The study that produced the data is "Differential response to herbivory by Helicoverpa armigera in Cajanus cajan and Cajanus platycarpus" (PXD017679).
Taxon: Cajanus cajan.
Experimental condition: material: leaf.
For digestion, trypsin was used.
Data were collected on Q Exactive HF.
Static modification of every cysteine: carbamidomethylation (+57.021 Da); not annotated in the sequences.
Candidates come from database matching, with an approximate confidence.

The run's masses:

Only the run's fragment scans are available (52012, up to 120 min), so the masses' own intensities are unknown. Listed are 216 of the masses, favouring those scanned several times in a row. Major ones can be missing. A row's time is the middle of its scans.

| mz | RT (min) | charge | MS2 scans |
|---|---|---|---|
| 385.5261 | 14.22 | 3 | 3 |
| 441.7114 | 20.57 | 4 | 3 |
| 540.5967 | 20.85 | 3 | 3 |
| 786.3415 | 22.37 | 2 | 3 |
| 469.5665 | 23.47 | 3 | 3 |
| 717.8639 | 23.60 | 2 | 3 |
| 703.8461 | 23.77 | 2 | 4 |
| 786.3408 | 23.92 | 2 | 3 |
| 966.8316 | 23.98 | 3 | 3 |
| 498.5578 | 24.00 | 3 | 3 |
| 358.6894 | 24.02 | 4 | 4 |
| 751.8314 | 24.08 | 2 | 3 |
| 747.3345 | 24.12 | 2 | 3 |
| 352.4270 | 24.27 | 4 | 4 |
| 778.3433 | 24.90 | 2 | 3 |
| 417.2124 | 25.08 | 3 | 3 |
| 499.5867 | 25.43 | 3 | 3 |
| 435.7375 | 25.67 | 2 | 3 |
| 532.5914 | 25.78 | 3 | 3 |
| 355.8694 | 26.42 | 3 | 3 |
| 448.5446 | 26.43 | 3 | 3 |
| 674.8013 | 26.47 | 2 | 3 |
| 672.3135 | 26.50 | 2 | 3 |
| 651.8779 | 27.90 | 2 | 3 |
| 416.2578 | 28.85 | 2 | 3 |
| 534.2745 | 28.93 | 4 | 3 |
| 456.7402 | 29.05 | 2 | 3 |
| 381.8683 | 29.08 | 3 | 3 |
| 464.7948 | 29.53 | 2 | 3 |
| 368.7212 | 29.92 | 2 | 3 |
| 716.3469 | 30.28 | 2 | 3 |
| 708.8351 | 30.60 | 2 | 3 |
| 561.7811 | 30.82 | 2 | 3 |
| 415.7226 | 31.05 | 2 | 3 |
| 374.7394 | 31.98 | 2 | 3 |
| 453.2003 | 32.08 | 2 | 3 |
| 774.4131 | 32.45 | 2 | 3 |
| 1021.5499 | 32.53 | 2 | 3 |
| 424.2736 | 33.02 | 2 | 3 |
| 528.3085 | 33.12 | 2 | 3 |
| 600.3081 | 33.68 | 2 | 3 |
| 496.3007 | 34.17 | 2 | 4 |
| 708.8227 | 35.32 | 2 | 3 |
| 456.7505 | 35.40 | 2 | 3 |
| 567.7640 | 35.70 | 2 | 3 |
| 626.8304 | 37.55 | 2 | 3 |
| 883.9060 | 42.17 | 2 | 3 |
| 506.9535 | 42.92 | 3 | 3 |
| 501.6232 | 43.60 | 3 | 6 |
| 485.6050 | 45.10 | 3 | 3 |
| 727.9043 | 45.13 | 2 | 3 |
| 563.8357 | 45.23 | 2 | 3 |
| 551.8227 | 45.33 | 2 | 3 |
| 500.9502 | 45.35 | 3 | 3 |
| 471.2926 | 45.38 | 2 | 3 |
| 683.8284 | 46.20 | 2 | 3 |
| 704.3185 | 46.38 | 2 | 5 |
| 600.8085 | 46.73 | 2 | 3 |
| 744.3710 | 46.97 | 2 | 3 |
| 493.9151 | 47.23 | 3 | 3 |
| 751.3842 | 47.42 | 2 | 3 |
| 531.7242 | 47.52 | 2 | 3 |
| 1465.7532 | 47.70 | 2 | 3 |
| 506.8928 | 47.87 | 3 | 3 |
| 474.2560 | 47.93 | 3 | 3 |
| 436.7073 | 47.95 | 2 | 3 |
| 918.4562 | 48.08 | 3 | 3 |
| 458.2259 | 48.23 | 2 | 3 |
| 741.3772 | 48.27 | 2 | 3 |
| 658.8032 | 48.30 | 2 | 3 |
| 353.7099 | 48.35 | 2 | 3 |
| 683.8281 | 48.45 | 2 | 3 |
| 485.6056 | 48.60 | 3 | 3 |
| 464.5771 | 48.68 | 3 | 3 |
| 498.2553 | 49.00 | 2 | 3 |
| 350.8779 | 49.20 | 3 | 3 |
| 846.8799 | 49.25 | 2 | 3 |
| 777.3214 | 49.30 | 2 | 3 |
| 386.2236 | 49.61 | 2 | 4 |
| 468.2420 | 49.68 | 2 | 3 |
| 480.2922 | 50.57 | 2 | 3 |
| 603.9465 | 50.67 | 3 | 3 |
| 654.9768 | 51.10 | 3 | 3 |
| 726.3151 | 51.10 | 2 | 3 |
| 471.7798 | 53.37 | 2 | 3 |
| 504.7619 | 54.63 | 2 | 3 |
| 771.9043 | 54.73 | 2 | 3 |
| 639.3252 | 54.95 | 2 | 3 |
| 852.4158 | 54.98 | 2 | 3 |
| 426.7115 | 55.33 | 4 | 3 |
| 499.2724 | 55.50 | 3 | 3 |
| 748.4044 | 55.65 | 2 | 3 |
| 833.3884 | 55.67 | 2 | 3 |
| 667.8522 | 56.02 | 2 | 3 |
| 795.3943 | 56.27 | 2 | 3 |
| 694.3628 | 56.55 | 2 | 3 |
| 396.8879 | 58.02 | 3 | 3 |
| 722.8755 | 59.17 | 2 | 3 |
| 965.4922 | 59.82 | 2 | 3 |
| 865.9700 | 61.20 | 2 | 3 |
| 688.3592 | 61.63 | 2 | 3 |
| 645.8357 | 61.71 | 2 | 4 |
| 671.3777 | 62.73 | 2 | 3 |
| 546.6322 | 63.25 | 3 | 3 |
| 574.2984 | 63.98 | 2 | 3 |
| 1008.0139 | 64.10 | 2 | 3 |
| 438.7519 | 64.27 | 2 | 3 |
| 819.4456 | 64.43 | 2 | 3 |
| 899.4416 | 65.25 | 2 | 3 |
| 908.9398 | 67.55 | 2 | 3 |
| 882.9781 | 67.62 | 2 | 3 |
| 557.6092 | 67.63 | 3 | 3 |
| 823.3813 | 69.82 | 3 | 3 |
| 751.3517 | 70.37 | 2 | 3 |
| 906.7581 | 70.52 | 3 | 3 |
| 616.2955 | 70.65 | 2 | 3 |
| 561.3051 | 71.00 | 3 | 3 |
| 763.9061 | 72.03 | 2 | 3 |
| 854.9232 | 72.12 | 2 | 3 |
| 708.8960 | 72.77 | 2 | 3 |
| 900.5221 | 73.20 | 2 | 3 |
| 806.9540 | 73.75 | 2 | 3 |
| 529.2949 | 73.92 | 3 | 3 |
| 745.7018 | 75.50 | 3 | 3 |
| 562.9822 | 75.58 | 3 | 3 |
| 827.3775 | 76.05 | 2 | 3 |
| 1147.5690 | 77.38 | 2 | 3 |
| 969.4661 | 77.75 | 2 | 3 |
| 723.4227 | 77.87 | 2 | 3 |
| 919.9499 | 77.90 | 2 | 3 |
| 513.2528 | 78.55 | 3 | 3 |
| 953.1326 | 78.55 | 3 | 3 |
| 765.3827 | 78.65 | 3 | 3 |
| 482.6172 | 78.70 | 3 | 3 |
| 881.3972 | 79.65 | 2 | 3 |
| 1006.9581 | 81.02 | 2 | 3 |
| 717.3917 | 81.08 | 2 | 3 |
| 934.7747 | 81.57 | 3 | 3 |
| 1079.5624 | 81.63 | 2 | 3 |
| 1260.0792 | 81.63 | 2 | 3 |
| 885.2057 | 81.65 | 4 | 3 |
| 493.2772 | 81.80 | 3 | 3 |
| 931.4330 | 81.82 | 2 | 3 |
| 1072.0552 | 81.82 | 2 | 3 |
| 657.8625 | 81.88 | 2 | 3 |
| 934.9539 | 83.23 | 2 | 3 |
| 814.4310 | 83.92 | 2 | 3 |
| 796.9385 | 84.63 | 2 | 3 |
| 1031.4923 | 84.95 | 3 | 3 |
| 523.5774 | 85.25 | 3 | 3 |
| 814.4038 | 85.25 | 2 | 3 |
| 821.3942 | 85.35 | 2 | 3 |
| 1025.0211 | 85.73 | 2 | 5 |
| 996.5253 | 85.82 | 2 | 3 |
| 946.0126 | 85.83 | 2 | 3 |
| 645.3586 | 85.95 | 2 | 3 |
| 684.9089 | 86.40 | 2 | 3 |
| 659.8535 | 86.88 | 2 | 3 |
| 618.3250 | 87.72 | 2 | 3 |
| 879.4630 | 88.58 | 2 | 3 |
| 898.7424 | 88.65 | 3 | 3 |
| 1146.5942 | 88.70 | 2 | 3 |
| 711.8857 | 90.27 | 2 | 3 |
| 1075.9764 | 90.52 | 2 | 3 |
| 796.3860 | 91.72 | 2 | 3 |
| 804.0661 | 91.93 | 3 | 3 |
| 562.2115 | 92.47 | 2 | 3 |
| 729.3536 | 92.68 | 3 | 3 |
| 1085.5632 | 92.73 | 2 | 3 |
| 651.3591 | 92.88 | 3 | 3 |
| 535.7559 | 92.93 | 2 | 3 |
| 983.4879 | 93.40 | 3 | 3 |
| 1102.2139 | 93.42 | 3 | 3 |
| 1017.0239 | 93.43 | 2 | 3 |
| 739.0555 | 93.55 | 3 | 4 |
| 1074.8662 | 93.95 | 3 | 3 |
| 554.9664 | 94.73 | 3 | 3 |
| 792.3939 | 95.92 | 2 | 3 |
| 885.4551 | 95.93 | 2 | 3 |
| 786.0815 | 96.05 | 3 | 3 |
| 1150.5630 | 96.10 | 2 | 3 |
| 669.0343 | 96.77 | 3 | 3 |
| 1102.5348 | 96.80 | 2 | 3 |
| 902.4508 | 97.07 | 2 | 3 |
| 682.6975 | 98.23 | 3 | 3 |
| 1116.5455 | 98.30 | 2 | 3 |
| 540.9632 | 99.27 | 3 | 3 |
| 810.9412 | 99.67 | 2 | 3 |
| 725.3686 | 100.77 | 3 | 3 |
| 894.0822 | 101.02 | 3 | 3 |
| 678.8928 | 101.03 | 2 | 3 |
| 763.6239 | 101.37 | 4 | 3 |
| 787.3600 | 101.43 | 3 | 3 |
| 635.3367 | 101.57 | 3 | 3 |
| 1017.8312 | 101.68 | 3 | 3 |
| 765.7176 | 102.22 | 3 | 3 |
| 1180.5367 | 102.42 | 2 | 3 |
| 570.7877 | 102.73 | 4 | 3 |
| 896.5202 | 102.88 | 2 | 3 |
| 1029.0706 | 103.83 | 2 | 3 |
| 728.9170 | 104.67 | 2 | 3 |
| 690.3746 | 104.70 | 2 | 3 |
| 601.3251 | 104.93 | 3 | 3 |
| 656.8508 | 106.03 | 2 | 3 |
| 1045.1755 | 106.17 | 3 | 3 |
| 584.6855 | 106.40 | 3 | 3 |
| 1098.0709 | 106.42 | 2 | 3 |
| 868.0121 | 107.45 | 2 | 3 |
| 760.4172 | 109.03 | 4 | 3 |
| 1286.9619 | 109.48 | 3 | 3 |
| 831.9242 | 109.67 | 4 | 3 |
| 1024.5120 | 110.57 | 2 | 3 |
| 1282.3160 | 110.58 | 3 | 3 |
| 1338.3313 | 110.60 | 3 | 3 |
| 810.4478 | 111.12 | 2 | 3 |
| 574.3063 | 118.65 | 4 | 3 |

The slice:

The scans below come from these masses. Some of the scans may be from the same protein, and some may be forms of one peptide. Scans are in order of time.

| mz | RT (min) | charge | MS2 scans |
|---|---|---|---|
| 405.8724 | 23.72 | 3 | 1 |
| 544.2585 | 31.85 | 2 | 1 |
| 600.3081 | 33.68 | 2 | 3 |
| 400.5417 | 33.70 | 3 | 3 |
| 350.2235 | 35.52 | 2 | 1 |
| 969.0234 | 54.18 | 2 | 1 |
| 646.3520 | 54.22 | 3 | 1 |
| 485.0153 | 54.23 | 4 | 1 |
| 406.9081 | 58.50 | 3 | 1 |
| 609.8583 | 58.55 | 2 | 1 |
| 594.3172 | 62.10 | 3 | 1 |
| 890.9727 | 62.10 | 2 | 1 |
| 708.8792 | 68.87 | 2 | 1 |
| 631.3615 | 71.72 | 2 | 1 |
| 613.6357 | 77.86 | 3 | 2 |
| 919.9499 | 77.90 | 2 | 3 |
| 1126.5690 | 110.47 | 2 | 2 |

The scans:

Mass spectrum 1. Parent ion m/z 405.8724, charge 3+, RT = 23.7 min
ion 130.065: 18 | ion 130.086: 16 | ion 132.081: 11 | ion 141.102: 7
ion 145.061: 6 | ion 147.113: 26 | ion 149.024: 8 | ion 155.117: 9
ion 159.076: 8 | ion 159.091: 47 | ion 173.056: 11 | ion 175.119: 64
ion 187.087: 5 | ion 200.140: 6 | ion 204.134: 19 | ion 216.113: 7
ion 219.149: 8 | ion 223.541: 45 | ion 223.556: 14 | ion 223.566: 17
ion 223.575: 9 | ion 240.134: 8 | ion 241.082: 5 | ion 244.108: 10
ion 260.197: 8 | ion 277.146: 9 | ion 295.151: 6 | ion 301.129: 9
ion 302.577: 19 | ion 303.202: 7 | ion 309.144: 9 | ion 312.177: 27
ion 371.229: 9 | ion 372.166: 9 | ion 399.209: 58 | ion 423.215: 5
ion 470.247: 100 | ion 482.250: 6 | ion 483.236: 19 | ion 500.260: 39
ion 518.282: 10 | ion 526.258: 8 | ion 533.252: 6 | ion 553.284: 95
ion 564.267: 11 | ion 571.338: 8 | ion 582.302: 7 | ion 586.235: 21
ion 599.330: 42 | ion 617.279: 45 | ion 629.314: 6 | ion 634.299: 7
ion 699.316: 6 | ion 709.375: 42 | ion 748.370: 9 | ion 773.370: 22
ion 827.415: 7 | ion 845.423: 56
First choice: KAGWGVM[Oxidation]ASHR (almost certain, 99%)
Source protein: phosphopyruvate hydratase (KK1_010181, A0A151TV65)
Annotation: 175.119 -> y1 +R, 312.177 -> y2 +H, 399.209 -> y3 +S, 470.247 -> y4 +A, 617.279 -> y5 +M[Oxidation], 309.144 -> y5^2, 773.370 -> y7 +GV, 200.140 -> b2 +KA, 500.260 -> b5 +GWG, 599.330 -> b6 +V, 295.151 -> y2-17, 553.284 -> y5-64, 277.146 -> y5-64^2, 709.375 -> y7-64, 240.134 -> b3-17, 482.250 -> b5-18, 483.236 -> b5-17, 582.302 -> b6-17, 571.338 -> a6, 159.076 -> int(AS), 216.113 -> int(GW-28), 244.108 -> int(GW), 301.129 -> int(GWG), 372.166 -> int(AGWG), 159.091 -> immonium W

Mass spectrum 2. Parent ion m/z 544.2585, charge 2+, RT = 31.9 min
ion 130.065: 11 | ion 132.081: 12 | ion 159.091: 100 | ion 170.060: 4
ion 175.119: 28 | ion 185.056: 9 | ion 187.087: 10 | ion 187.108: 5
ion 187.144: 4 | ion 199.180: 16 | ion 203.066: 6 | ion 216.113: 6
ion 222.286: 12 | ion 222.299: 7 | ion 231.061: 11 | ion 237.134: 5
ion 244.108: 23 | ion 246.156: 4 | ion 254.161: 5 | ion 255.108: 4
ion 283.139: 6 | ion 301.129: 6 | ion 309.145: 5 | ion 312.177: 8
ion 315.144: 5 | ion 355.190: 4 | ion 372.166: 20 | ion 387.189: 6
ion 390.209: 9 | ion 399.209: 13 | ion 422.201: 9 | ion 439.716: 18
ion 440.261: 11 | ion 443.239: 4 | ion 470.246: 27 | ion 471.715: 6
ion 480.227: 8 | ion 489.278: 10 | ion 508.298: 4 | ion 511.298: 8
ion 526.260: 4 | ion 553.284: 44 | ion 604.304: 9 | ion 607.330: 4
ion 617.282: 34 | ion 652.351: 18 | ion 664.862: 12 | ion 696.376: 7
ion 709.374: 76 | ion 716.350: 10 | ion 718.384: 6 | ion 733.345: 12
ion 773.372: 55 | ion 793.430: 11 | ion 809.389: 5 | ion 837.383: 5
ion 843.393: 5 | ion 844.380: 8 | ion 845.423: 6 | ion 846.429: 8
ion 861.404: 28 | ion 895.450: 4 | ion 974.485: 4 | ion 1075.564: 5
Compared with scan 1, this peptide measures about 128.09 Da lighter. The peaks in common include scan 1's y1, y2, y3, y4, y5, y5^2 and y7. Shifted by that mass: scan 1's b5 to 372.166 (b4 here).
First choice: AGWGVM[Oxidation]ASHR (almost certain, 99%)
Source protein: phosphopyruvate hydratase (KK1_010181, A0A151TV65)
Annotation: 175.119 -> y1 +R, 312.177 -> y2 +H, 399.209 -> y3 +S, 470.246 -> y4 +A, 617.282 -> y5 +M[Oxidation], 309.145 -> y5^2, 716.350 -> y6 +V, 773.372 -> y7 +G, 387.189 -> y7^2, 480.227 -> y8^2 +W, 315.144 -> b3 +AGW, 372.166 -> b4 +G, 553.284 -> y5-64, 652.351 -> y6-64, 709.374 -> y7-64, 355.190 -> y7-64^2, 895.450 -> y8-64, 471.715 -> y8-17^2, 301.129 -> int(GWG), 159.091 -> immonium W

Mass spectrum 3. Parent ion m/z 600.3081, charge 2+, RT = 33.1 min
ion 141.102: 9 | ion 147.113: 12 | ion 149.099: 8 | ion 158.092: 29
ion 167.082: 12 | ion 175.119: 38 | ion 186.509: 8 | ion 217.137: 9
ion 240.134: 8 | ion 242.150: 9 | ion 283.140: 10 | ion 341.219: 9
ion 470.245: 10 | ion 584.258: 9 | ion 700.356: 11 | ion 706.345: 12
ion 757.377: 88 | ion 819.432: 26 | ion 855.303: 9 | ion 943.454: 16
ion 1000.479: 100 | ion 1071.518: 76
Relative to scan 1, this peptide measures about 15.99 Da lighter. The peaks in common include scan 1's y1 and y4. Moved by the same mass: scan 1's y7 to 757.377.
First choice: KAGWGVMASHR (almost certain, 99%)
Source protein: phosphopyruvate hydratase (KK1_010181, A0A151TV65)
Annotation: 175.119 -> y1 +R, 470.245 -> y4 +ASH, 700.356 -> y6 +VM, 757.377 -> y7 +G, 943.454 -> y8 +W, 1000.479 -> y9 +G, 1071.518 -> y10 +A, 158.092 -> y1-17, 584.258 -> y5-17, 240.134 -> b3-17

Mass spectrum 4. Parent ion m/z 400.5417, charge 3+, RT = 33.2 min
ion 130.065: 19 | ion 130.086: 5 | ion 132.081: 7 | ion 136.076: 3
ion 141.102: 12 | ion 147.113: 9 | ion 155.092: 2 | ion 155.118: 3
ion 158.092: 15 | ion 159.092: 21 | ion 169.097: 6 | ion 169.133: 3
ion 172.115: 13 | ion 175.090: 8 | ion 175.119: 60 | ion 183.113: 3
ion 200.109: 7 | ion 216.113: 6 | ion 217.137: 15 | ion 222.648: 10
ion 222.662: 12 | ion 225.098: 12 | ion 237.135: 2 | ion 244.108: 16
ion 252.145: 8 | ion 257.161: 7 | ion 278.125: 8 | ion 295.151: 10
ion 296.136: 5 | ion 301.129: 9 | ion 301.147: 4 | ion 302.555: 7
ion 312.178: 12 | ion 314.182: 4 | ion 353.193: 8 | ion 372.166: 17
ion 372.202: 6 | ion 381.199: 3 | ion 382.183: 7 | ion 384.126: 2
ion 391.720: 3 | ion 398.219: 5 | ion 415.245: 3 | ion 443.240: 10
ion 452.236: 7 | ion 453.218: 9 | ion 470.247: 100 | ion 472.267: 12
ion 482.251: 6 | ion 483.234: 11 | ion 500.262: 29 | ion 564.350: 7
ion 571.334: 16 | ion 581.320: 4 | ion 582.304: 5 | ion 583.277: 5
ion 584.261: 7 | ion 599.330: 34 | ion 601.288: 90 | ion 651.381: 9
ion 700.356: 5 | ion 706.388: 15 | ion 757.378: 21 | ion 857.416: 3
The same neutral mass as scan 3, at another charge and at about the same time. The peaks in common include that scan's y1, y4, y6 and y7.
First choice: KAGWGVMASHR (almost certain, 99%)
Source protein: phosphopyruvate hydratase (KK1_010181, A0A151TV65)
Annotation: 175.119 -> y1 +R, 312.178 -> y2 +H, 200.109 -> y3^2 +S, 470.247 -> y4 +A, 601.288 -> y5 +M, 301.147 -> y5^2, 700.356 -> y6 +V, 757.378 -> y7 +G, 257.161 -> b3 +KAG, 443.240 -> b4 +W, 500.262 -> b5 +G, 599.330 -> b6 +V, 158.092 -> y1-17, 295.151 -> y2-17, 381.199 -> y3-18, 382.183 -> y3-17, 452.236 -> y4-18, 453.218 -> y4-17, 583.277 -> y5-18, 584.261 -> y5-17, 183.113 -> b2-17, 482.251 -> b5-18, 483.234 -> b5-17, 581.320 -> b6-18, 582.304 -> b6-17, 415.245 -> a4, 472.267 -> a5, 571.334 -> a6, 216.113 -> int(GW-28), 225.098 -> int(SH), 244.108 -> int(GW), 278.125 -> int(ASH-18), 296.136 -> int(ASH), 301.129 -> int(GWG), 372.166 -> int(AGWG), 159.092 -> immonium W

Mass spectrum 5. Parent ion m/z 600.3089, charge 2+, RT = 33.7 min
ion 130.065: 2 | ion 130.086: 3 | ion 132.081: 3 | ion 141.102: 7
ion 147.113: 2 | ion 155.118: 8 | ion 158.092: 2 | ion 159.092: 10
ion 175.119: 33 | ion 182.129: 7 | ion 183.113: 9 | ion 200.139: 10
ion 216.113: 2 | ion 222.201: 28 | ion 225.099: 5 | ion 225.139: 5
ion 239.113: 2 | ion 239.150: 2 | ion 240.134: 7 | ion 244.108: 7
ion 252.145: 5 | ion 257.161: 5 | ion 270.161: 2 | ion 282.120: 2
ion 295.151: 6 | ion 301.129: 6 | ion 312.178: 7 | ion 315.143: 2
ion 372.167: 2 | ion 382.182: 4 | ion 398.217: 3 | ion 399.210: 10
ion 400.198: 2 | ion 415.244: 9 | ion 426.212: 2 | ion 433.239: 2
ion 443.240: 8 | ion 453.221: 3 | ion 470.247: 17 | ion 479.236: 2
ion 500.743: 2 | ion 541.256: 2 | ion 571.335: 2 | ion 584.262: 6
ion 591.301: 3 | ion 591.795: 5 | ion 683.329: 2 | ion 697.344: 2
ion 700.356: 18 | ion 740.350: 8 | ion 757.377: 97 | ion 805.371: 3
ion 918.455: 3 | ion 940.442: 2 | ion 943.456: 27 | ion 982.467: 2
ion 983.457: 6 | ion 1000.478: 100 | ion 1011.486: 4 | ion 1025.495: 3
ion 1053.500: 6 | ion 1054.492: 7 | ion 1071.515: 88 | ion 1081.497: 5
The same neutral mass as scan 4, at another charge. The peaks in common include that scan's b3, b4, y1, y2, y4, y6 and y7.
First choice: KAGWGVMASHR (almost certain, 99%)
Source protein: phosphopyruvate hydratase (KK1_010181, A0A151TV65)
Annotation: 175.119 -> y1 +R, 312.178 -> y2 +H, 399.210 -> y3 +S, 470.247 -> y4 +A, 700.356 -> y6 +VM, 757.377 -> y7 +G, 943.456 -> y8 +W, 1000.478 -> y9 +G, 500.743 -> y9^2, 1071.515 -> y10 +A, 200.139 -> b2 +KA, 257.161 -> b3 +G, 443.240 -> b4 +W, 1025.495 -> b10, 158.092 -> y1-17, 295.151 -> y2-17, 382.182 -> y3-17, 453.221 -> y4-17, 584.262 -> y5-17, 683.329 -> y6-17, 740.350 -> y7-17, 982.467 -> y9-18, 983.457 -> y9-17, 1053.500 -> y10-18, 1054.492 -> y10-17, 182.129 -> b2-18, 183.113 -> b2-17, 239.150 -> b3-18, 240.134 -> b3-17, 426.212 -> b4-17, 415.244 -> a4, 591.301 -> parent-18^2, 591.795 -> parent-17^2, 216.113 -> int(GW-28), 225.099 -> int(SH), 244.108 -> int(GW), 301.129 -> int(GWG), 315.143 -> int(AGW), 372.167 -> int(AGWG), 400.198 -> int(GWGV), 159.092 -> immonium W

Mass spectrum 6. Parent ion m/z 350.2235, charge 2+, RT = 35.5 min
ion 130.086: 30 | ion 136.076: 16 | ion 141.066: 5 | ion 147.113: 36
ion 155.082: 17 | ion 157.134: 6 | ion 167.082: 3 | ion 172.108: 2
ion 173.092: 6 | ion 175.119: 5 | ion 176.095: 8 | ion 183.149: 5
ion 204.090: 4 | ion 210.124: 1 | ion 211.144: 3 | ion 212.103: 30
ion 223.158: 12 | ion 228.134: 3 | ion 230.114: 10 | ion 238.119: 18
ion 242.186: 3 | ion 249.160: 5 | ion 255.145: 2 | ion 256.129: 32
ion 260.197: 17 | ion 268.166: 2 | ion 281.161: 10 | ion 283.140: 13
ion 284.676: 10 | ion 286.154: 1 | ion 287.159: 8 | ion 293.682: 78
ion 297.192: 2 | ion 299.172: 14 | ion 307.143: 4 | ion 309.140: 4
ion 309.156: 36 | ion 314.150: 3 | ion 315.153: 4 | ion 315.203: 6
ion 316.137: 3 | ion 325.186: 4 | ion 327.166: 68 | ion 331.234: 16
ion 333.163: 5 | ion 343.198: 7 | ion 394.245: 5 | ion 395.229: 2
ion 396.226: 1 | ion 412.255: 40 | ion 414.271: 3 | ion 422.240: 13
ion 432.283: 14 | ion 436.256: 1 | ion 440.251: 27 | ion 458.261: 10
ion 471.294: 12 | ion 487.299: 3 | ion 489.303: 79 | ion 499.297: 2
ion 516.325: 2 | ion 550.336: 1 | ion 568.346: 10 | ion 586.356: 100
First choice: IPGTALK (highly likely, 95%)
Source protein: phosphopyruvate hydratase (KK1_010181, A0A151TV65)
Annotation: 147.113 -> y1 +K, 260.197 -> y2 +L, 331.234 -> y3 +A, 432.283 -> y4 +T, 489.303 -> y5 +G, 586.356 -> y6 +P, 293.682 -> y6^2, 211.144 -> b2 +IP, 268.166 -> b3 +G, 440.251 -> b5 +TA, 130.086 -> y1-17, 242.186 -> y2-18, 414.271 -> y4-18, 471.294 -> y5-18, 568.346 -> y6-18, 284.676 -> y6-18^2, 422.240 -> b5-18, 183.149 -> a2, 412.255 -> a5, 155.082 -> int(PG), 173.092 -> int(TA), 212.103 -> int(GTA-18), 230.114 -> int(GTA), 238.119 -> int(PGT-18), 256.129 -> int(PGT), 327.166 -> int(PGTA), 343.198 -> int(GTAL)

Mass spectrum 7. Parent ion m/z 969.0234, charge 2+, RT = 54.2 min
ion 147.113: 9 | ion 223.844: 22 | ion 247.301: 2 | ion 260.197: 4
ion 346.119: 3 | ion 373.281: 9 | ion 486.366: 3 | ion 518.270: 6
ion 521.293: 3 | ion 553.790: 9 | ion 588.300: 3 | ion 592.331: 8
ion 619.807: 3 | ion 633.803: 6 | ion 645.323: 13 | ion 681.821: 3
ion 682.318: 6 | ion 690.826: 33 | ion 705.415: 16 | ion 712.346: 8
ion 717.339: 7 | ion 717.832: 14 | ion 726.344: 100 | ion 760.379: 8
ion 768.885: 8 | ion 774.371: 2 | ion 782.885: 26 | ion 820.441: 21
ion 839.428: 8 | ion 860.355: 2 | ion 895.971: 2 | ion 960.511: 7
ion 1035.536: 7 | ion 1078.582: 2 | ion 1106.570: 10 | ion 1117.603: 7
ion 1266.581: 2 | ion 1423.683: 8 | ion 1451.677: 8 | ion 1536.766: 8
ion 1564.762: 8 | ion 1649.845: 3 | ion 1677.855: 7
First choice: RVQHAIDTNACNALLLK (almost certain, 99%)
Source protein: phosphopyruvate hydratase (KK1_010181, A0A151TV65)
Annotation: 147.113 -> y1 +K, 260.197 -> y2 +L, 373.281 -> y3 +L, 486.366 -> y4 +L, 1117.603 -> y10, 521.293 -> b4, 592.331 -> b5 +A, 705.415 -> b6 +I, 820.441 -> b7 +D, 1035.536 -> b9 +TN, 518.270 -> b9^2, 1106.570 -> b10 +A, 553.790 -> b10^2, 633.803 -> b11^2 +C, 690.826 -> b12^2 +N, 1451.677 -> b13 +A, 726.344 -> b13^2, 1564.762 -> b14 +L, 782.885 -> b14^2, 1677.855 -> b15 +L, 839.428 -> b15^2, 895.971 -> b16^2 +L, 681.821 -> b12-18^2, 682.318 -> b12-17^2, 717.339 -> b13-18^2, 717.832 -> b13-17^2, 774.371 -> b14-17^2, 1078.582 -> a10, 1423.683 -> a13, 1536.766 -> a14, 1649.845 -> a15, 960.511 -> parent-17^2, 346.119 -> int(NAC)

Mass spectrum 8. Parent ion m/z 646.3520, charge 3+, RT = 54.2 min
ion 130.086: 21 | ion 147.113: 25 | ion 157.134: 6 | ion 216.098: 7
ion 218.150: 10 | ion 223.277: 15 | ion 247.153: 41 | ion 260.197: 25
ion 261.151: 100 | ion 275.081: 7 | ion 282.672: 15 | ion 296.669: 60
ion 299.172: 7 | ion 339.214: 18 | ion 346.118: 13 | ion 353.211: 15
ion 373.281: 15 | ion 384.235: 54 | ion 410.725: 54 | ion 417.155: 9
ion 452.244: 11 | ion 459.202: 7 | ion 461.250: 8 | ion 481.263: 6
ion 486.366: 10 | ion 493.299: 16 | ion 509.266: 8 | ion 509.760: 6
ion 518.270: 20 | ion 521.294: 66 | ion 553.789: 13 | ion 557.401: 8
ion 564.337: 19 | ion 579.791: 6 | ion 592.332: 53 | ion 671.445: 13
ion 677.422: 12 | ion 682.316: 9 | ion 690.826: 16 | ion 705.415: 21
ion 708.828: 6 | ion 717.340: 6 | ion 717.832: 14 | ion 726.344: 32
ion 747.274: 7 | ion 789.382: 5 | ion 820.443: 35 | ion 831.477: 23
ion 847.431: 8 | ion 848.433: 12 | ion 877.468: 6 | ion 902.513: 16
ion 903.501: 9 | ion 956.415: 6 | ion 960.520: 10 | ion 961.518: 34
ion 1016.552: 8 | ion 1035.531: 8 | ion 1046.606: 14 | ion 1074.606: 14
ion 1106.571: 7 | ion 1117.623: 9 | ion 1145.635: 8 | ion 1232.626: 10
Same neutral mass as scan 7, at another charge and at about the same time. The peaks in common include that scan's b10, b10^2, b12^2, b13^2, y1, y2, y3 and y4.
First choice: RVQHAIDTNACNALLLK (almost certain, 99%)
Source protein: phosphopyruvate hydratase (KK1_010181, A0A151TV65)
Annotation: 147.113 -> y1 +K, 260.197 -> y2 +L, 373.281 -> y3 +L, 486.366 -> y4 +L, 557.401 -> y5 +A, 671.445 -> y6 +N, 831.477 -> y7 +C, 902.513 -> y8 +A, 1016.552 -> y9 +N, 1232.626 -> y11 +DT, 384.235 -> b3 +RVQ, 521.294 -> b4 +H, 261.151 -> b4^2, 592.332 -> b5 +A, 296.669 -> b5^2, 705.415 -> b6 +I, 353.211 -> b6^2, 820.443 -> b7 +D, 410.725 -> b7^2, 461.250 -> b8^2 +T, 1035.531 -> b9 +N, 518.270 -> b9^2, 1106.571 -> b10 +A, 553.789 -> b10^2, 690.826 -> b12^2 +CN, 726.344 -> b13^2 +A, 130.086 -> y1-17, 452.244 -> b8-18^2, 509.266 -> b9-18^2, 509.760 -> b9-17^2, 682.316 -> b12-17^2, 717.340 -> b13-18^2, 717.832 -> b13-17^2, 493.299 -> a4, 564.337 -> a5, 677.422 -> a6, 216.098 -> int(TN), 275.081 -> int(CN), 299.172 -> int(NAL), 346.118 -> int(NAC), 417.155 -> int(ACNA), 459.202 -> int(CNAL)

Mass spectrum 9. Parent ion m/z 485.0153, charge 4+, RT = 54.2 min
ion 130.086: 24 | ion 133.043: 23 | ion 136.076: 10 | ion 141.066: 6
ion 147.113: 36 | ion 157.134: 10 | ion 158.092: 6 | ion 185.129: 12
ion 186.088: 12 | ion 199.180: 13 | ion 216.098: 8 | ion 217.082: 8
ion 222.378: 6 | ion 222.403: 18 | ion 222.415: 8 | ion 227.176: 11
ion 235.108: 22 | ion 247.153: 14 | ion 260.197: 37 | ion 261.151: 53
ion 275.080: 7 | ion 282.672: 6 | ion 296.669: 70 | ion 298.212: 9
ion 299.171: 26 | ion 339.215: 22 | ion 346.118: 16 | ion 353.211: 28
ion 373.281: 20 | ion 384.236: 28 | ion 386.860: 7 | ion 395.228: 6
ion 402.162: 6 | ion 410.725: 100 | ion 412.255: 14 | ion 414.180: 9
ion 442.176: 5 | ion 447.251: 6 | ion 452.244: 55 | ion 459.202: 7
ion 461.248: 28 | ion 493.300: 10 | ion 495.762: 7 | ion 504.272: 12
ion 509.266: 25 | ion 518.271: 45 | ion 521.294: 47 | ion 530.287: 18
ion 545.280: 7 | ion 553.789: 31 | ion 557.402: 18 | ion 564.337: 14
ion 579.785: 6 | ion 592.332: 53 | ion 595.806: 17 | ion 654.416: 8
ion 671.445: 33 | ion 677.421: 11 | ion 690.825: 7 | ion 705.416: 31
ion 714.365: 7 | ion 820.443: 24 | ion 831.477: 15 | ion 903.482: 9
Same neutral mass as scan 7, in a different charge state and at about the same time. The peaks in common include scan 7's b6, b7, b9^2, b10^2, b12^2, y1, y2 and y3.
First choice: RVQHAIDTNACNALLLK (almost certain, 99%)
Source protein: phosphopyruvate hydratase (KK1_010181, A0A151TV65)
Annotation: 147.113 -> y1 +K, 260.197 -> y2 +L, 373.281 -> y3 +L, 557.402 -> y5 +AL, 671.445 -> y6 +N, 831.477 -> y7 +C, 384.236 -> b3 +RVQ, 521.294 -> b4 +H, 261.151 -> b4^2, 592.332 -> b5 +A, 296.669 -> b5^2, 705.416 -> b6 +I, 353.211 -> b6^2, 820.443 -> b7 +D, 410.725 -> b7^2, 461.248 -> b8^2 +T, 518.271 -> b9^2 +N, 553.789 -> b10^2 +A, 690.825 -> b12^2 +CN, 130.086 -> y1-17, 654.416 -> y6-17, 504.272 -> b4-17, 903.482 -> b8-18, 452.244 -> b8-18^2, 509.266 -> b9-18^2, 545.280 -> b10-17^2, 493.300 -> a4, 564.337 -> a5, 677.421 -> a6, 157.134 -> int(AI-28), 158.092 -> int(NA-28), 185.129 -> int(AI), 186.088 -> int(NA), 199.180 -> int(LL-28), 216.098 -> int(TN), 217.082 -> int(DT), 227.176 -> int(LL), 275.080 -> int(CN), 298.212 -> int(ALL), 299.171 -> int(NAL), 346.118 -> int(NAC), 402.162 -> int(DTNA), 412.255 -> int(NALL), 459.202 -> int(CNAL), 133.043 -> immonium C(cam)

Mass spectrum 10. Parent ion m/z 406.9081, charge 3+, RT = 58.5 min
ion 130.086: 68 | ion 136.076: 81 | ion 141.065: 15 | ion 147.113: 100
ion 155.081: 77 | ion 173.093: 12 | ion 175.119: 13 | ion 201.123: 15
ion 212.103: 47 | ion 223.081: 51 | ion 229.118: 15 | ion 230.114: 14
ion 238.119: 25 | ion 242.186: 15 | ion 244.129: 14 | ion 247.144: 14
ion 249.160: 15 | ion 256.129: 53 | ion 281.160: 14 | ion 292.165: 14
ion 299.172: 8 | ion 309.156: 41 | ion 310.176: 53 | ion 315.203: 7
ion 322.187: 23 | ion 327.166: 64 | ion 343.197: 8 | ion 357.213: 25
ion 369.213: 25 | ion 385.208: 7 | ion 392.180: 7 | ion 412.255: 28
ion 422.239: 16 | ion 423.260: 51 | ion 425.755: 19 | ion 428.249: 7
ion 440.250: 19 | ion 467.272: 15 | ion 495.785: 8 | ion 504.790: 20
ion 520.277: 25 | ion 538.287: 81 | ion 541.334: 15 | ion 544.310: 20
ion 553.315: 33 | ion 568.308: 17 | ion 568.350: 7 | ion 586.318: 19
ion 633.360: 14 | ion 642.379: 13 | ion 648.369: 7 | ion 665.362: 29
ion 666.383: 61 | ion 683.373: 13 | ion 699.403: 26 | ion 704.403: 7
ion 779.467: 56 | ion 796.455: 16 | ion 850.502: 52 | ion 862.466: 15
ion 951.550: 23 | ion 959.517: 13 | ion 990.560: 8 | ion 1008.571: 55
Against scan 6, the neutral mass is about 519.27 Da heavier. Shared peaks include scan 6's b5 and y1. Shifted by that mass, divided by the ion's charge: scan 6's y2 to 779.467 (y6 here), y3 to 850.502 (y7 here), y4 to 951.550 (y8 here), y5 to 1008.571 (y9 here), y6^2 to 553.315 (y10^2 here).
First choice: IPGTALKDLYK (almost certain, 99%)
Source protein: phosphopyruvate hydratase (KK1_010181, A0A151TV65)
Annotation: 147.113 -> y1 +K, 310.176 -> y2 +Y, 423.260 -> y3 +L, 538.287 -> y4 +D, 666.383 -> y5 +K, 779.467 -> y6 +L, 850.502 -> y7 +A, 425.755 -> y7^2, 951.550 -> y8 +T, 1008.571 -> y9 +G, 504.790 -> y9^2, 553.315 -> y10^2 +P, 369.213 -> b4, 440.250 -> b5 +A, 796.455 -> b8 +LKD, 130.086 -> y1-17, 292.165 -> y2-18, 520.277 -> y4-18, 648.369 -> y5-18, 467.272 -> y8-18^2, 990.560 -> y9-18, 495.785 -> y9-18^2, 544.310 -> y10-18^2, 422.239 -> b5-18, 412.255 -> a5, 155.081 -> int(PG), 173.093 -> int(TA), 201.123 -> int(DL-28), 212.103 -> int(GTA-18), 229.118 -> int(DL), 230.114 -> int(GTA), 238.119 -> int(PGT-18), 242.186 -> int(LK), 244.129 -> int(KD), 256.129 -> int(PGT), 327.166 -> int(PGTA), 343.197 -> int(GTAL), 357.213 -> int(LKD), 392.180 -> int(DLY), 428.249 -> int(ALKD), 136.076 -> immonium Y

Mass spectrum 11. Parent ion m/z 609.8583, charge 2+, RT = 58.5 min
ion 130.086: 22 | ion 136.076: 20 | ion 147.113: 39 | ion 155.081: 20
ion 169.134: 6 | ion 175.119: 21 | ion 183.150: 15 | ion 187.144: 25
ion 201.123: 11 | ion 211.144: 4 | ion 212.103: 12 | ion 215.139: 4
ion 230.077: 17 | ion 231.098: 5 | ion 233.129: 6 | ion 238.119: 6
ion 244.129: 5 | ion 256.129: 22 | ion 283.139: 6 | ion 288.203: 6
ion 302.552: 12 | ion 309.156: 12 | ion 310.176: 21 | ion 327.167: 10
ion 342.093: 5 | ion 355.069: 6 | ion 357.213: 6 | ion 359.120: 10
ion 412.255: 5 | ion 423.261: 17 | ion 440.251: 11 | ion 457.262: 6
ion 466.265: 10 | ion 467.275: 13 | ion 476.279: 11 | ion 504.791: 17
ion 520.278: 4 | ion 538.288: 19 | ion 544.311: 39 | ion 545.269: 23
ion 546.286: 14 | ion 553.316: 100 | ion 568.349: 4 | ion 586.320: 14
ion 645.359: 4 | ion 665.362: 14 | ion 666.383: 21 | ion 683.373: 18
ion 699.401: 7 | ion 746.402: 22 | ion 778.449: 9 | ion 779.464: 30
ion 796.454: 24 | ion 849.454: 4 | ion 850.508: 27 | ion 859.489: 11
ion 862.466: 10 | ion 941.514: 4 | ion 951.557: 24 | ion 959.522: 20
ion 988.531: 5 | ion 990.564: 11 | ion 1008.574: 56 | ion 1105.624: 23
Same neutral mass as scan 10, in a different charge state and at about the same time. The peaks in common include scan 10's y4, y5, y6, y7, y8, y9, y9^2 and y10^2.
First choice: IPGTALKDLYK (almost certain, 99%)
Source protein: phosphopyruvate hydratase (KK1_010181, A0A151TV65)
Annotation: 147.113 -> y1 +K, 310.176 -> y2 +Y, 423.261 -> y3 +L, 538.288 -> y4 +D, 666.383 -> y5 +K, 779.464 -> y6 +L, 850.508 -> y7 +A, 951.557 -> y8 +T, 476.279 -> y8^2, 1008.574 -> y9 +G, 504.791 -> y9^2, 1105.624 -> y10 +P, 553.316 -> y10^2, 211.144 -> b2 +IP, 440.251 -> b5 +GTA, 796.454 -> b8 +LKD, 130.086 -> y1-17, 520.278 -> y4-18, 467.275 -> y8-18^2, 990.564 -> y9-18, 544.311 -> y10-18^2, 778.449 -> b8-18, 183.150 -> a2, 412.255 -> a5, 155.081 -> int(PG), 238.119 -> int(PGT-18), 244.129 -> int(KD), 256.129 -> int(PGT), 327.167 -> int(PGTA), 357.213 -> int(LKD), 568.349 -> int(PGTALK), 136.076 -> immonium Y

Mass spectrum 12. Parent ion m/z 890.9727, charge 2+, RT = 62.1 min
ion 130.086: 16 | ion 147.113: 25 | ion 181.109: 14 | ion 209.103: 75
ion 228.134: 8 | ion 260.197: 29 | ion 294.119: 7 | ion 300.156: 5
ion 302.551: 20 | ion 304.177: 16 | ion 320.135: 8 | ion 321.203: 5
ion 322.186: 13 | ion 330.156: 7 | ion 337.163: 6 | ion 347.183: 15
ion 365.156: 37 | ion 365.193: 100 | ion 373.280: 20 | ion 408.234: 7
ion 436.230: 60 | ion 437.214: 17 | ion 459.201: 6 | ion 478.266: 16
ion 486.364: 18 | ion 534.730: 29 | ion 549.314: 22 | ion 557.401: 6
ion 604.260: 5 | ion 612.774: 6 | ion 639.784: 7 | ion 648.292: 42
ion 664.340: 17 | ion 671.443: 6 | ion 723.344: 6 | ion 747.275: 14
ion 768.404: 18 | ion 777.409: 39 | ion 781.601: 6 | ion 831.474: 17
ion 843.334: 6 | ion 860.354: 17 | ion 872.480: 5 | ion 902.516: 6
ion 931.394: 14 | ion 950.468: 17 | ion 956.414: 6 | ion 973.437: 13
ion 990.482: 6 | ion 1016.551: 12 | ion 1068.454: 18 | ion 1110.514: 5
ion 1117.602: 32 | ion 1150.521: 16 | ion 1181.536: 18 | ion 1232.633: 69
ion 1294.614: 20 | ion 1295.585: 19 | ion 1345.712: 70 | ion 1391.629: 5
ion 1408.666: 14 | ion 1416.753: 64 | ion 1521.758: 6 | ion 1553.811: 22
Compared with scan 9, the neutral mass is about 156.10 Da lighter. Shared peaks include scan 9's y1, y2, y3, y5, y6 and y7. Moved by the same mass: scan 9's b3 to 228.134 (b2 here), b4 to 365.193 (b3 here), b5 to 436.230 (b4 here), b6 to 549.314 (b5 here), b7 to 664.340 (b6 here).
First choice: VQHAIDTNACNALLLK (almost certain, 99%)
Source protein: phosphopyruvate hydratase (KK1_010181, A0A151TV65)
Annotation: 147.113 -> y1 +K, 260.197 -> y2 +L, 373.280 -> y3 +L, 486.364 -> y4 +L, 557.401 -> y5 +A, 671.443 -> y6 +N, 831.474 -> y7 +C, 902.516 -> y8 +A, 1016.551 -> y9 +N, 1117.602 -> y10 +T, 1232.633 -> y11 +D, 1345.712 -> y12 +I, 1416.753 -> y13 +A, 1553.811 -> y14 +H, 777.409 -> y14^2, 228.134 -> b2 +VQ, 365.193 -> b3 +H, 436.230 -> b4 +A, 549.314 -> b5 +I, 664.340 -> b6 +D, 950.468 -> b9 +TNA, 612.774 -> b11^2 +CN, 1295.585 -> b12 +A, 648.292 -> b12^2, 1408.666 -> b13 +L, 1521.758 -> b14 +L, 130.086 -> y1-17, 768.404 -> y14-18^2, 347.183 -> b3-18, 604.260 -> b11-17^2, 639.784 -> b12-17^2, 1391.629 -> b13-17, 408.234 -> a4, 181.109 -> int(HA-28), 209.103 -> int(HA), 300.156 -> int(AID), 322.186 -> int(HAI), 337.163 -> int(QHA), 437.214 -> int(HAID), 459.201 -> int(CNAL)

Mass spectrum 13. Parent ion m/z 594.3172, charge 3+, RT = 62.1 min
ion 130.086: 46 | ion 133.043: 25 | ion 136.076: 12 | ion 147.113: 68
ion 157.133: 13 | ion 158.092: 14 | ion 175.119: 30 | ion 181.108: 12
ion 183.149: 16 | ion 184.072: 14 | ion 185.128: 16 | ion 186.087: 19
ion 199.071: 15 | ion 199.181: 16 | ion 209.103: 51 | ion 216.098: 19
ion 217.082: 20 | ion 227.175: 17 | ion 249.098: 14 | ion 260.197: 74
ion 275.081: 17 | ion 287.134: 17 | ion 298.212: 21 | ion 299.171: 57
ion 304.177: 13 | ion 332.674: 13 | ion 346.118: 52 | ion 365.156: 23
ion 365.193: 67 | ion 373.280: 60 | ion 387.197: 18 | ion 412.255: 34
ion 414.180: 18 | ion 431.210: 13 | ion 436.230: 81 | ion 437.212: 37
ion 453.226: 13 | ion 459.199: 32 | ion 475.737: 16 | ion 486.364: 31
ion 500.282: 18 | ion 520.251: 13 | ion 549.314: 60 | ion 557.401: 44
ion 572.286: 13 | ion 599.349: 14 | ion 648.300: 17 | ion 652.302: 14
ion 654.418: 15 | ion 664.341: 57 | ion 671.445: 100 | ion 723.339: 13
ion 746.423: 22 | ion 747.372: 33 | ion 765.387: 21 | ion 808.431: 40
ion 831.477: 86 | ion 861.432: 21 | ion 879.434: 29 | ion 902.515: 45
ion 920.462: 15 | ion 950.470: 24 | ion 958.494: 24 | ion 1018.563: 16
Same neutral mass as scan 12, in a different charge state and at about the same time. Shared peaks include that scan's y1, y2, y3, y4, y5, y6, y7 and y8.
First choice: VQHAIDTNACNALLLK (almost certain, 99%)
Source protein: phosphopyruvate hydratase (KK1_010181, A0A151TV65)
Annotation: 147.113 -> y1 +K, 260.197 -> y2 +L, 373.280 -> y3 +L, 486.364 -> y4 +L, 557.401 -> y5 +A, 671.445 -> y6 +N, 831.477 -> y7 +C, 902.515 -> y8 +A, 365.193 -> b3 +VQH, 436.230 -> b4 +A, 549.314 -> b5 +I, 664.341 -> b6 +D, 332.674 -> b6^2, 765.387 -> b7 +T, 879.434 -> b8 +N, 950.470 -> b9 +A, 475.737 -> b9^2, 130.086 -> y1-17, 654.418 -> y6-17, 747.372 -> b7-18, 431.210 -> b8-18^2, 157.133 -> int(AI-28), 158.092 -> int(NA-28), 181.108 -> int(HA-28), 185.128 -> int(AI), 186.087 -> int(NA), 199.071 -> int(DT-18), 199.181 -> int(LL-28), 209.103 -> int(HA), 216.098 -> int(TN), 217.082 -> int(DT), 227.175 -> int(LL), 275.081 -> int(CN), 287.134 -> int(TNA), 298.212 -> int(ALL), 299.171 -> int(NAL), 346.118 -> int(NAC), 412.255 -> int(NALL), 437.212 -> int(HAID), 459.199 -> int(CNAL), 133.043 -> immonium C(cam)

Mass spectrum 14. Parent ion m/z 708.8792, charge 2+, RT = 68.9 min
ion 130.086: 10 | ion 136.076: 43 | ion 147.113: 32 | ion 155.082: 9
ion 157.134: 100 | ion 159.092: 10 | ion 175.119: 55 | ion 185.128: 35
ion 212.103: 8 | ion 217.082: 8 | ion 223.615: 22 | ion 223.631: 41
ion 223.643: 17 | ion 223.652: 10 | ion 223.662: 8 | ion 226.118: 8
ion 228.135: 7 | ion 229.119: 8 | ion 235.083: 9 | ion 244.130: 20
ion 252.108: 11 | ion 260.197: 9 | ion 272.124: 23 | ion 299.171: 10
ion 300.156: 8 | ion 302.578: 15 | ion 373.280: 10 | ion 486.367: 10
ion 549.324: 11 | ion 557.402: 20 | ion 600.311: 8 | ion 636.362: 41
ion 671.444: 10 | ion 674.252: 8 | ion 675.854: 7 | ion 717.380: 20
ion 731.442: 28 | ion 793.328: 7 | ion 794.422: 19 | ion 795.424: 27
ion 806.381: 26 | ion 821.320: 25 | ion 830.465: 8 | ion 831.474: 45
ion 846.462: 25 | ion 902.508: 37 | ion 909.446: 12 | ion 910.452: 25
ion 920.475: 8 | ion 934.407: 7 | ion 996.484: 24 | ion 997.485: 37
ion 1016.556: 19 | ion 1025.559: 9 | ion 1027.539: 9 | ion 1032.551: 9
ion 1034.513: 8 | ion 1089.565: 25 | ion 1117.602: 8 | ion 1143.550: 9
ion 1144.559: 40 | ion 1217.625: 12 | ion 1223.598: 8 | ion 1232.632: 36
Compared with scan 13, this peptide measures about 364.19 Da lighter. Recurring here: scan 13's y1, y2, y3, y4, y5, y6, y7 and y8. Shifted by that mass: that scan's b5 to 185.128 (b2 here), b6 to 300.156 (b3 here).
First choice: AIDTNACNALLLK (almost certain, 99%)
Source protein: phosphopyruvate hydratase (KK1_010181, A0A151TV65)
Annotation: 147.113 -> y1 +K, 260.197 -> y2 +L, 373.280 -> y3 +L, 486.367 -> y4 +L, 557.402 -> y5 +A, 671.444 -> y6 +N, 831.474 -> y7 +C, 902.508 -> y8 +A, 1016.556 -> y9 +N, 1117.602 -> y10 +T, 1232.632 -> y11 +D, 185.128 -> b2 +AI, 300.156 -> b3 +D, 130.086 -> y1-17, 157.134 -> a2, 299.171 -> int(NAL)

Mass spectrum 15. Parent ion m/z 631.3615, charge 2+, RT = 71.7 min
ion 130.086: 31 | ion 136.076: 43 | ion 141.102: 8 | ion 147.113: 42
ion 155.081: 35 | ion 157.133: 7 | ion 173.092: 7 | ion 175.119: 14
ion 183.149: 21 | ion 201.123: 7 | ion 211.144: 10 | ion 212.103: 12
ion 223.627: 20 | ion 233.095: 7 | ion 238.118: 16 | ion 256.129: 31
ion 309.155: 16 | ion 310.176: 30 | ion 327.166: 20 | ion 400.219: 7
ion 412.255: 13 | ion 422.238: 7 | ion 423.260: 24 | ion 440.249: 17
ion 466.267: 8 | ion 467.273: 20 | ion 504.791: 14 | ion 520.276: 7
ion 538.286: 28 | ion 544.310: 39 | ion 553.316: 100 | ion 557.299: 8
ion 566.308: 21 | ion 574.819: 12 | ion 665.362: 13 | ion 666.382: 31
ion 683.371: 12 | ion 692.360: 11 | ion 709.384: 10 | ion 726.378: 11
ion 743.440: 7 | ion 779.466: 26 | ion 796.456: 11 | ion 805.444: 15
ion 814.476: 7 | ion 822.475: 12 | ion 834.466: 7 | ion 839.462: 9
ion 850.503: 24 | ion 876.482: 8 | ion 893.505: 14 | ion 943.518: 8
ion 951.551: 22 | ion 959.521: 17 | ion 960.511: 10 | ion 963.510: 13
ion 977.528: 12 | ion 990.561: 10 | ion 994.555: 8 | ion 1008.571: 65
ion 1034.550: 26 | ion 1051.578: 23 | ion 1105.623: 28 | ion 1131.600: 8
Against scan 10, the neutral mass is about 43.01 Da heavier. Recurring here: scan 10's b5, y1, y2, y3 and y4. Shifted by that mass: that scan's b8 to 839.462, y5 to 709.384, y6 to 822.475, y7 to 893.505, y8 to 994.555.
First choice: IPGTALK[Carbamyl]DLYK (about even, 50%); else [Carbamyl]-IPGTALKDLYK (less likely, 35%)
These differ only in where the modification sits.
Source protein: phosphopyruvate hydratase (KK1_010181, A0A151TV65)
Annotation for the leading candidate: 147.113 -> y1 +K, 310.176 -> y2 +Y, 423.260 -> y3 +L, 538.286 -> y4 +D, 709.384 -> y5 +K[Carbamyl], 822.475 -> y6 +L, 893.505 -> y7 +A, 994.555 -> y8 +T, 1051.578 -> y9 +G, 574.819 -> y10^2 +P, 211.144 -> b2 +IP, 440.249 -> b5 +GTA, 839.462 -> b8 +LK[Carbamyl]D, 130.086 -> y1-17, 520.276 -> y4-18, 692.360 -> y5-17, 805.444 -> y6-17, 876.482 -> y7-17, 977.528 -> y8-17, 1034.550 -> y9-17, 1131.600 -> y10-17, 566.308 -> y10-17^2, 422.238 -> b5-18, 183.149 -> a2, 412.255 -> a5, 238.118 -> int(PGT-18), 256.129 -> int(PGT), 327.166 -> int(PGTA), 400.219 -> int(LK[Carbamyl]D), 136.076 -> immonium Y

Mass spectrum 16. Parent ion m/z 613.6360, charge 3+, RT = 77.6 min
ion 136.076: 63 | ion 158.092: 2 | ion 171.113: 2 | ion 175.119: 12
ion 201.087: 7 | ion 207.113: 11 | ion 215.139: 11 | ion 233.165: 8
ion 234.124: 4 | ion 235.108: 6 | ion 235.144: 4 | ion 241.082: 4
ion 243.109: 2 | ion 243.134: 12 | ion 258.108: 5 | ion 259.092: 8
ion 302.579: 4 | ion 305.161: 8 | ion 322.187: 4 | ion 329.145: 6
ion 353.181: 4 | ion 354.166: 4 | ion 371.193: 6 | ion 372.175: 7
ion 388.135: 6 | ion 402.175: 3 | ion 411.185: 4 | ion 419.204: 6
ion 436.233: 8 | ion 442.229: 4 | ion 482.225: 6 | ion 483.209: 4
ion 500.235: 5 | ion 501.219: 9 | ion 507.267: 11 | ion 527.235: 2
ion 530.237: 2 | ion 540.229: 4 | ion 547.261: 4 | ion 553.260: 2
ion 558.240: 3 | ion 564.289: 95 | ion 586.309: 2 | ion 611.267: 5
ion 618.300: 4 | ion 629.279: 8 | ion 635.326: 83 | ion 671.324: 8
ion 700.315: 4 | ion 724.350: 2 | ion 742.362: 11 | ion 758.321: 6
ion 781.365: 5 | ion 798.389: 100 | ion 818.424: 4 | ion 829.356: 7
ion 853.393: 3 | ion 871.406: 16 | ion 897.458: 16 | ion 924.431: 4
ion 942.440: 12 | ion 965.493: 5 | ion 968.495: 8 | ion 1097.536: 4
First choice: IEEELGAEAVYAGANFR (almost certain, 98%)
Source protein: phosphopyruvate hydratase (KK1_010181, A0A151TV65)
Annotation: 175.119 -> y1 +R, 322.187 -> y2 +F, 436.233 -> y3 +N, 507.267 -> y4 +A, 564.289 -> y5 +G, 635.326 -> y6 +A, 798.389 -> y7 +Y, 897.458 -> y8 +V, 968.495 -> y9 +A, 1097.536 -> y10 +E, 243.134 -> b2 +IE, 372.175 -> b3 +E, 501.219 -> b4 +E, 671.324 -> b6 +LG, 742.362 -> b7 +A, 871.406 -> b8 +E, 942.440 -> b9 +A, 158.092 -> y1-17, 305.161 -> y2-17, 419.204 -> y3-17, 547.261 -> y5-17, 618.300 -> y6-17, 781.365 -> y7-17, 354.166 -> b3-18, 483.209 -> b4-18, 724.350 -> b7-18, 853.393 -> b8-18, 924.431 -> b9-18, 215.139 -> a2, 171.113 -> int(LG), 201.087 -> int(AE), 207.113 -> int(YA-28), 235.108 -> int(YA), 241.082 -> int(EE-18), 243.109 -> int(GAN), 258.108 -> int(GAE), 259.092 -> int(EE), 329.145 -> int(GAEA), 371.193 -> int(ELGA), 388.135 -> int(EEE), 136.076 -> immonium Y

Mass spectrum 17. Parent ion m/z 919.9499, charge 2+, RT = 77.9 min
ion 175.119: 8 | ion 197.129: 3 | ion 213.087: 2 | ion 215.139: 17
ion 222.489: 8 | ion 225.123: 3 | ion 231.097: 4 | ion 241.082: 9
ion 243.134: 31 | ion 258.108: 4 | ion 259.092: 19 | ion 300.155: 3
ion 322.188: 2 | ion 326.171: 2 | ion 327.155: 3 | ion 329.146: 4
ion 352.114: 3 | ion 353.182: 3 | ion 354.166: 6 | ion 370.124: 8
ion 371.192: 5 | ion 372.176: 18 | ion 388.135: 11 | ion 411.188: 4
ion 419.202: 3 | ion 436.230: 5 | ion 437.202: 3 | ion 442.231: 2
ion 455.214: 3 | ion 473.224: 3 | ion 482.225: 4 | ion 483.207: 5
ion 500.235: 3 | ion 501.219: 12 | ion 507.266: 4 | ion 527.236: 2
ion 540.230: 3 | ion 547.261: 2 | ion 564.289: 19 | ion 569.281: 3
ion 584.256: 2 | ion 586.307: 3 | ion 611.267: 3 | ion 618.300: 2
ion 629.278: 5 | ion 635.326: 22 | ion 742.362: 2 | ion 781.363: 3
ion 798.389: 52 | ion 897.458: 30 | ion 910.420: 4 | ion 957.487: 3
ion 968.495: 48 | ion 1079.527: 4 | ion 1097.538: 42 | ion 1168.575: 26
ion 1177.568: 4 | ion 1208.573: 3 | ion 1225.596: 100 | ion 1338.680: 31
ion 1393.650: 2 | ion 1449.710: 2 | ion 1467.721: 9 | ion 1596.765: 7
The same neutral mass as scan 16, in a different charge state and at about the same time. The peaks in common include scan 16's y3, y4, y5, y6, y7, y8, y9 and y10.
First choice: IEEELGAEAVYAGANFR (almost certain, 99%)
Source protein: phosphopyruvate hydratase (KK1_010181, A0A151TV65)
Annotation: 175.119 -> y1 +R, 322.188 -> y2 +F, 436.230 -> y3 +N, 507.266 -> y4 +A, 564.289 -> y5 +G, 635.326 -> y6 +A, 798.389 -> y7 +Y, 897.458 -> y8 +V, 968.495 -> y9 +A, 1097.538 -> y10 +E, 1168.575 -> y11 +A, 1225.596 -> y12 +G, 1338.680 -> y13 +L, 1467.721 -> y14 +E, 1596.765 -> y15 +E, 243.134 -> b2 +IE, 372.176 -> b3 +E, 501.219 -> b4 +E, 742.362 -> b7 +LGA, 419.202 -> y3-17, 547.261 -> y5-17, 618.300 -> y6-17, 781.363 -> y7-17, 1079.527 -> y10-18, 1208.573 -> y12-17, 1449.710 -> y14-18, 225.123 -> b2-18, 354.166 -> b3-18, 483.207 -> b4-18, 215.139 -> a2, 473.224 -> a4, 231.097 -> int(EE-28), 241.082 -> int(EE-18), 258.108 -> int(GAE), 259.092 -> int(EE), 300.155 -> int(ELG), 329.146 -> int(GAEA), 370.124 -> int(EEE-18), 371.192 -> int(ELGA), 388.135 -> int(EEE)

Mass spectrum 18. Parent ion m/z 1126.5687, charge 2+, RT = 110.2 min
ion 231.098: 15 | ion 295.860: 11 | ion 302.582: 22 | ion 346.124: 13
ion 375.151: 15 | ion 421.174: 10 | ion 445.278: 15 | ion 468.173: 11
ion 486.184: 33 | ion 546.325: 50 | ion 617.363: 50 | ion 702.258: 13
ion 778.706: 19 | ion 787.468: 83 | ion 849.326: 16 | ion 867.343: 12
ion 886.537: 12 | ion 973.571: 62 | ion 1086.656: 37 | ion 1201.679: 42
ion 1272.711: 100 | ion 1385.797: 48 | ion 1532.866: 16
First choice: SGETEDTFIADLSVGLATGQIK (almost certain, 99%)
Source protein: phosphopyruvate hydratase (KK1_010181, A0A151TV65)
Annotation: 445.278 -> y4, 546.325 -> y5 +T, 617.363 -> y6 +A, 787.468 -> y8 +GL, 886.537 -> y9 +V, 973.571 -> y10 +S, 1086.656 -> y11 +L, 1201.679 -> y12 +D, 1272.711 -> y13 +A, 1385.797 -> y14 +I, 1532.866 -> y15 +F, 375.151 -> b4, 867.343 -> b8, 486.184 -> b5-18, 702.258 -> b7-18, 849.326 -> b8-18, 231.098 -> int(ET), 346.124 -> int(TED)

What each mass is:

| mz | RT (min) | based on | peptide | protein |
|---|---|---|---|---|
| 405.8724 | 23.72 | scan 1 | KAGWGVM[Oxidation]ASHR | phosphopyruvate hydratase (A0A151TV65) |
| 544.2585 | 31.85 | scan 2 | AGWGVM[Oxidation]ASHR | phosphopyruvate hydratase (A0A151TV65) |
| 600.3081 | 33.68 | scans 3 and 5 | KAGWGVMASHR | phosphopyruvate hydratase (A0A151TV65) |
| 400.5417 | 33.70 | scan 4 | KAGWGVMASHR | phosphopyruvate hydratase (A0A151TV65) |
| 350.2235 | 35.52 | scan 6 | IPGTALK | phosphopyruvate hydratase (A0A151TV65) |
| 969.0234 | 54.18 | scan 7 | RVQHAIDTNACNALLLK | phosphopyruvate hydratase (A0A151TV65) |
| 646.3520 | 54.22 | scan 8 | RVQHAIDTNACNALLLK | phosphopyruvate hydratase (A0A151TV65) |
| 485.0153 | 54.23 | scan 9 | RVQHAIDTNACNALLLK | phosphopyruvate hydratase (A0A151TV65) |
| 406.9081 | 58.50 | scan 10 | IPGTALKDLYK | phosphopyruvate hydratase (A0A151TV65) |
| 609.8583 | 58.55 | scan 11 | IPGTALKDLYK | phosphopyruvate hydratase (A0A151TV65) |
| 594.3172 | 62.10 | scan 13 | VQHAIDTNACNALLLK | phosphopyruvate hydratase (A0A151TV65) |
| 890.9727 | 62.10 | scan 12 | VQHAIDTNACNALLLK | phosphopyruvate hydratase (A0A151TV65) |
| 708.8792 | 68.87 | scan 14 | AIDTNACNALLLK | phosphopyruvate hydratase (A0A151TV65) |
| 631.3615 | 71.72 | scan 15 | IPGTALK[Carbamyl]DLYK (site uncertain) | phosphopyruvate hydratase (A0A151TV65) |
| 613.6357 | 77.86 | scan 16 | IEEELGAEAVYAGANFR | phosphopyruvate hydratase (A0A151TV65) |
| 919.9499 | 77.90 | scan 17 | IEEELGAEAVYAGANFR | phosphopyruvate hydratase (A0A151TV65) |
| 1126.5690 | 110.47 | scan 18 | SGETEDTFIADLSVGLATGQIK | phosphopyruvate hydratase (A0A151TV65) |

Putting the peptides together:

- Scans 1, 2, 3, 4, 5, 6, 7, 8, 9, 10, 11, 12, 13, 14, 15, 16, 17 and 18: 9 peptides of phosphopyruvate hydratase (KK1_010181, A0A151TV65). These scans cover residues 287-297, 345-361, 380-412 and 431-447 of its 453 residues.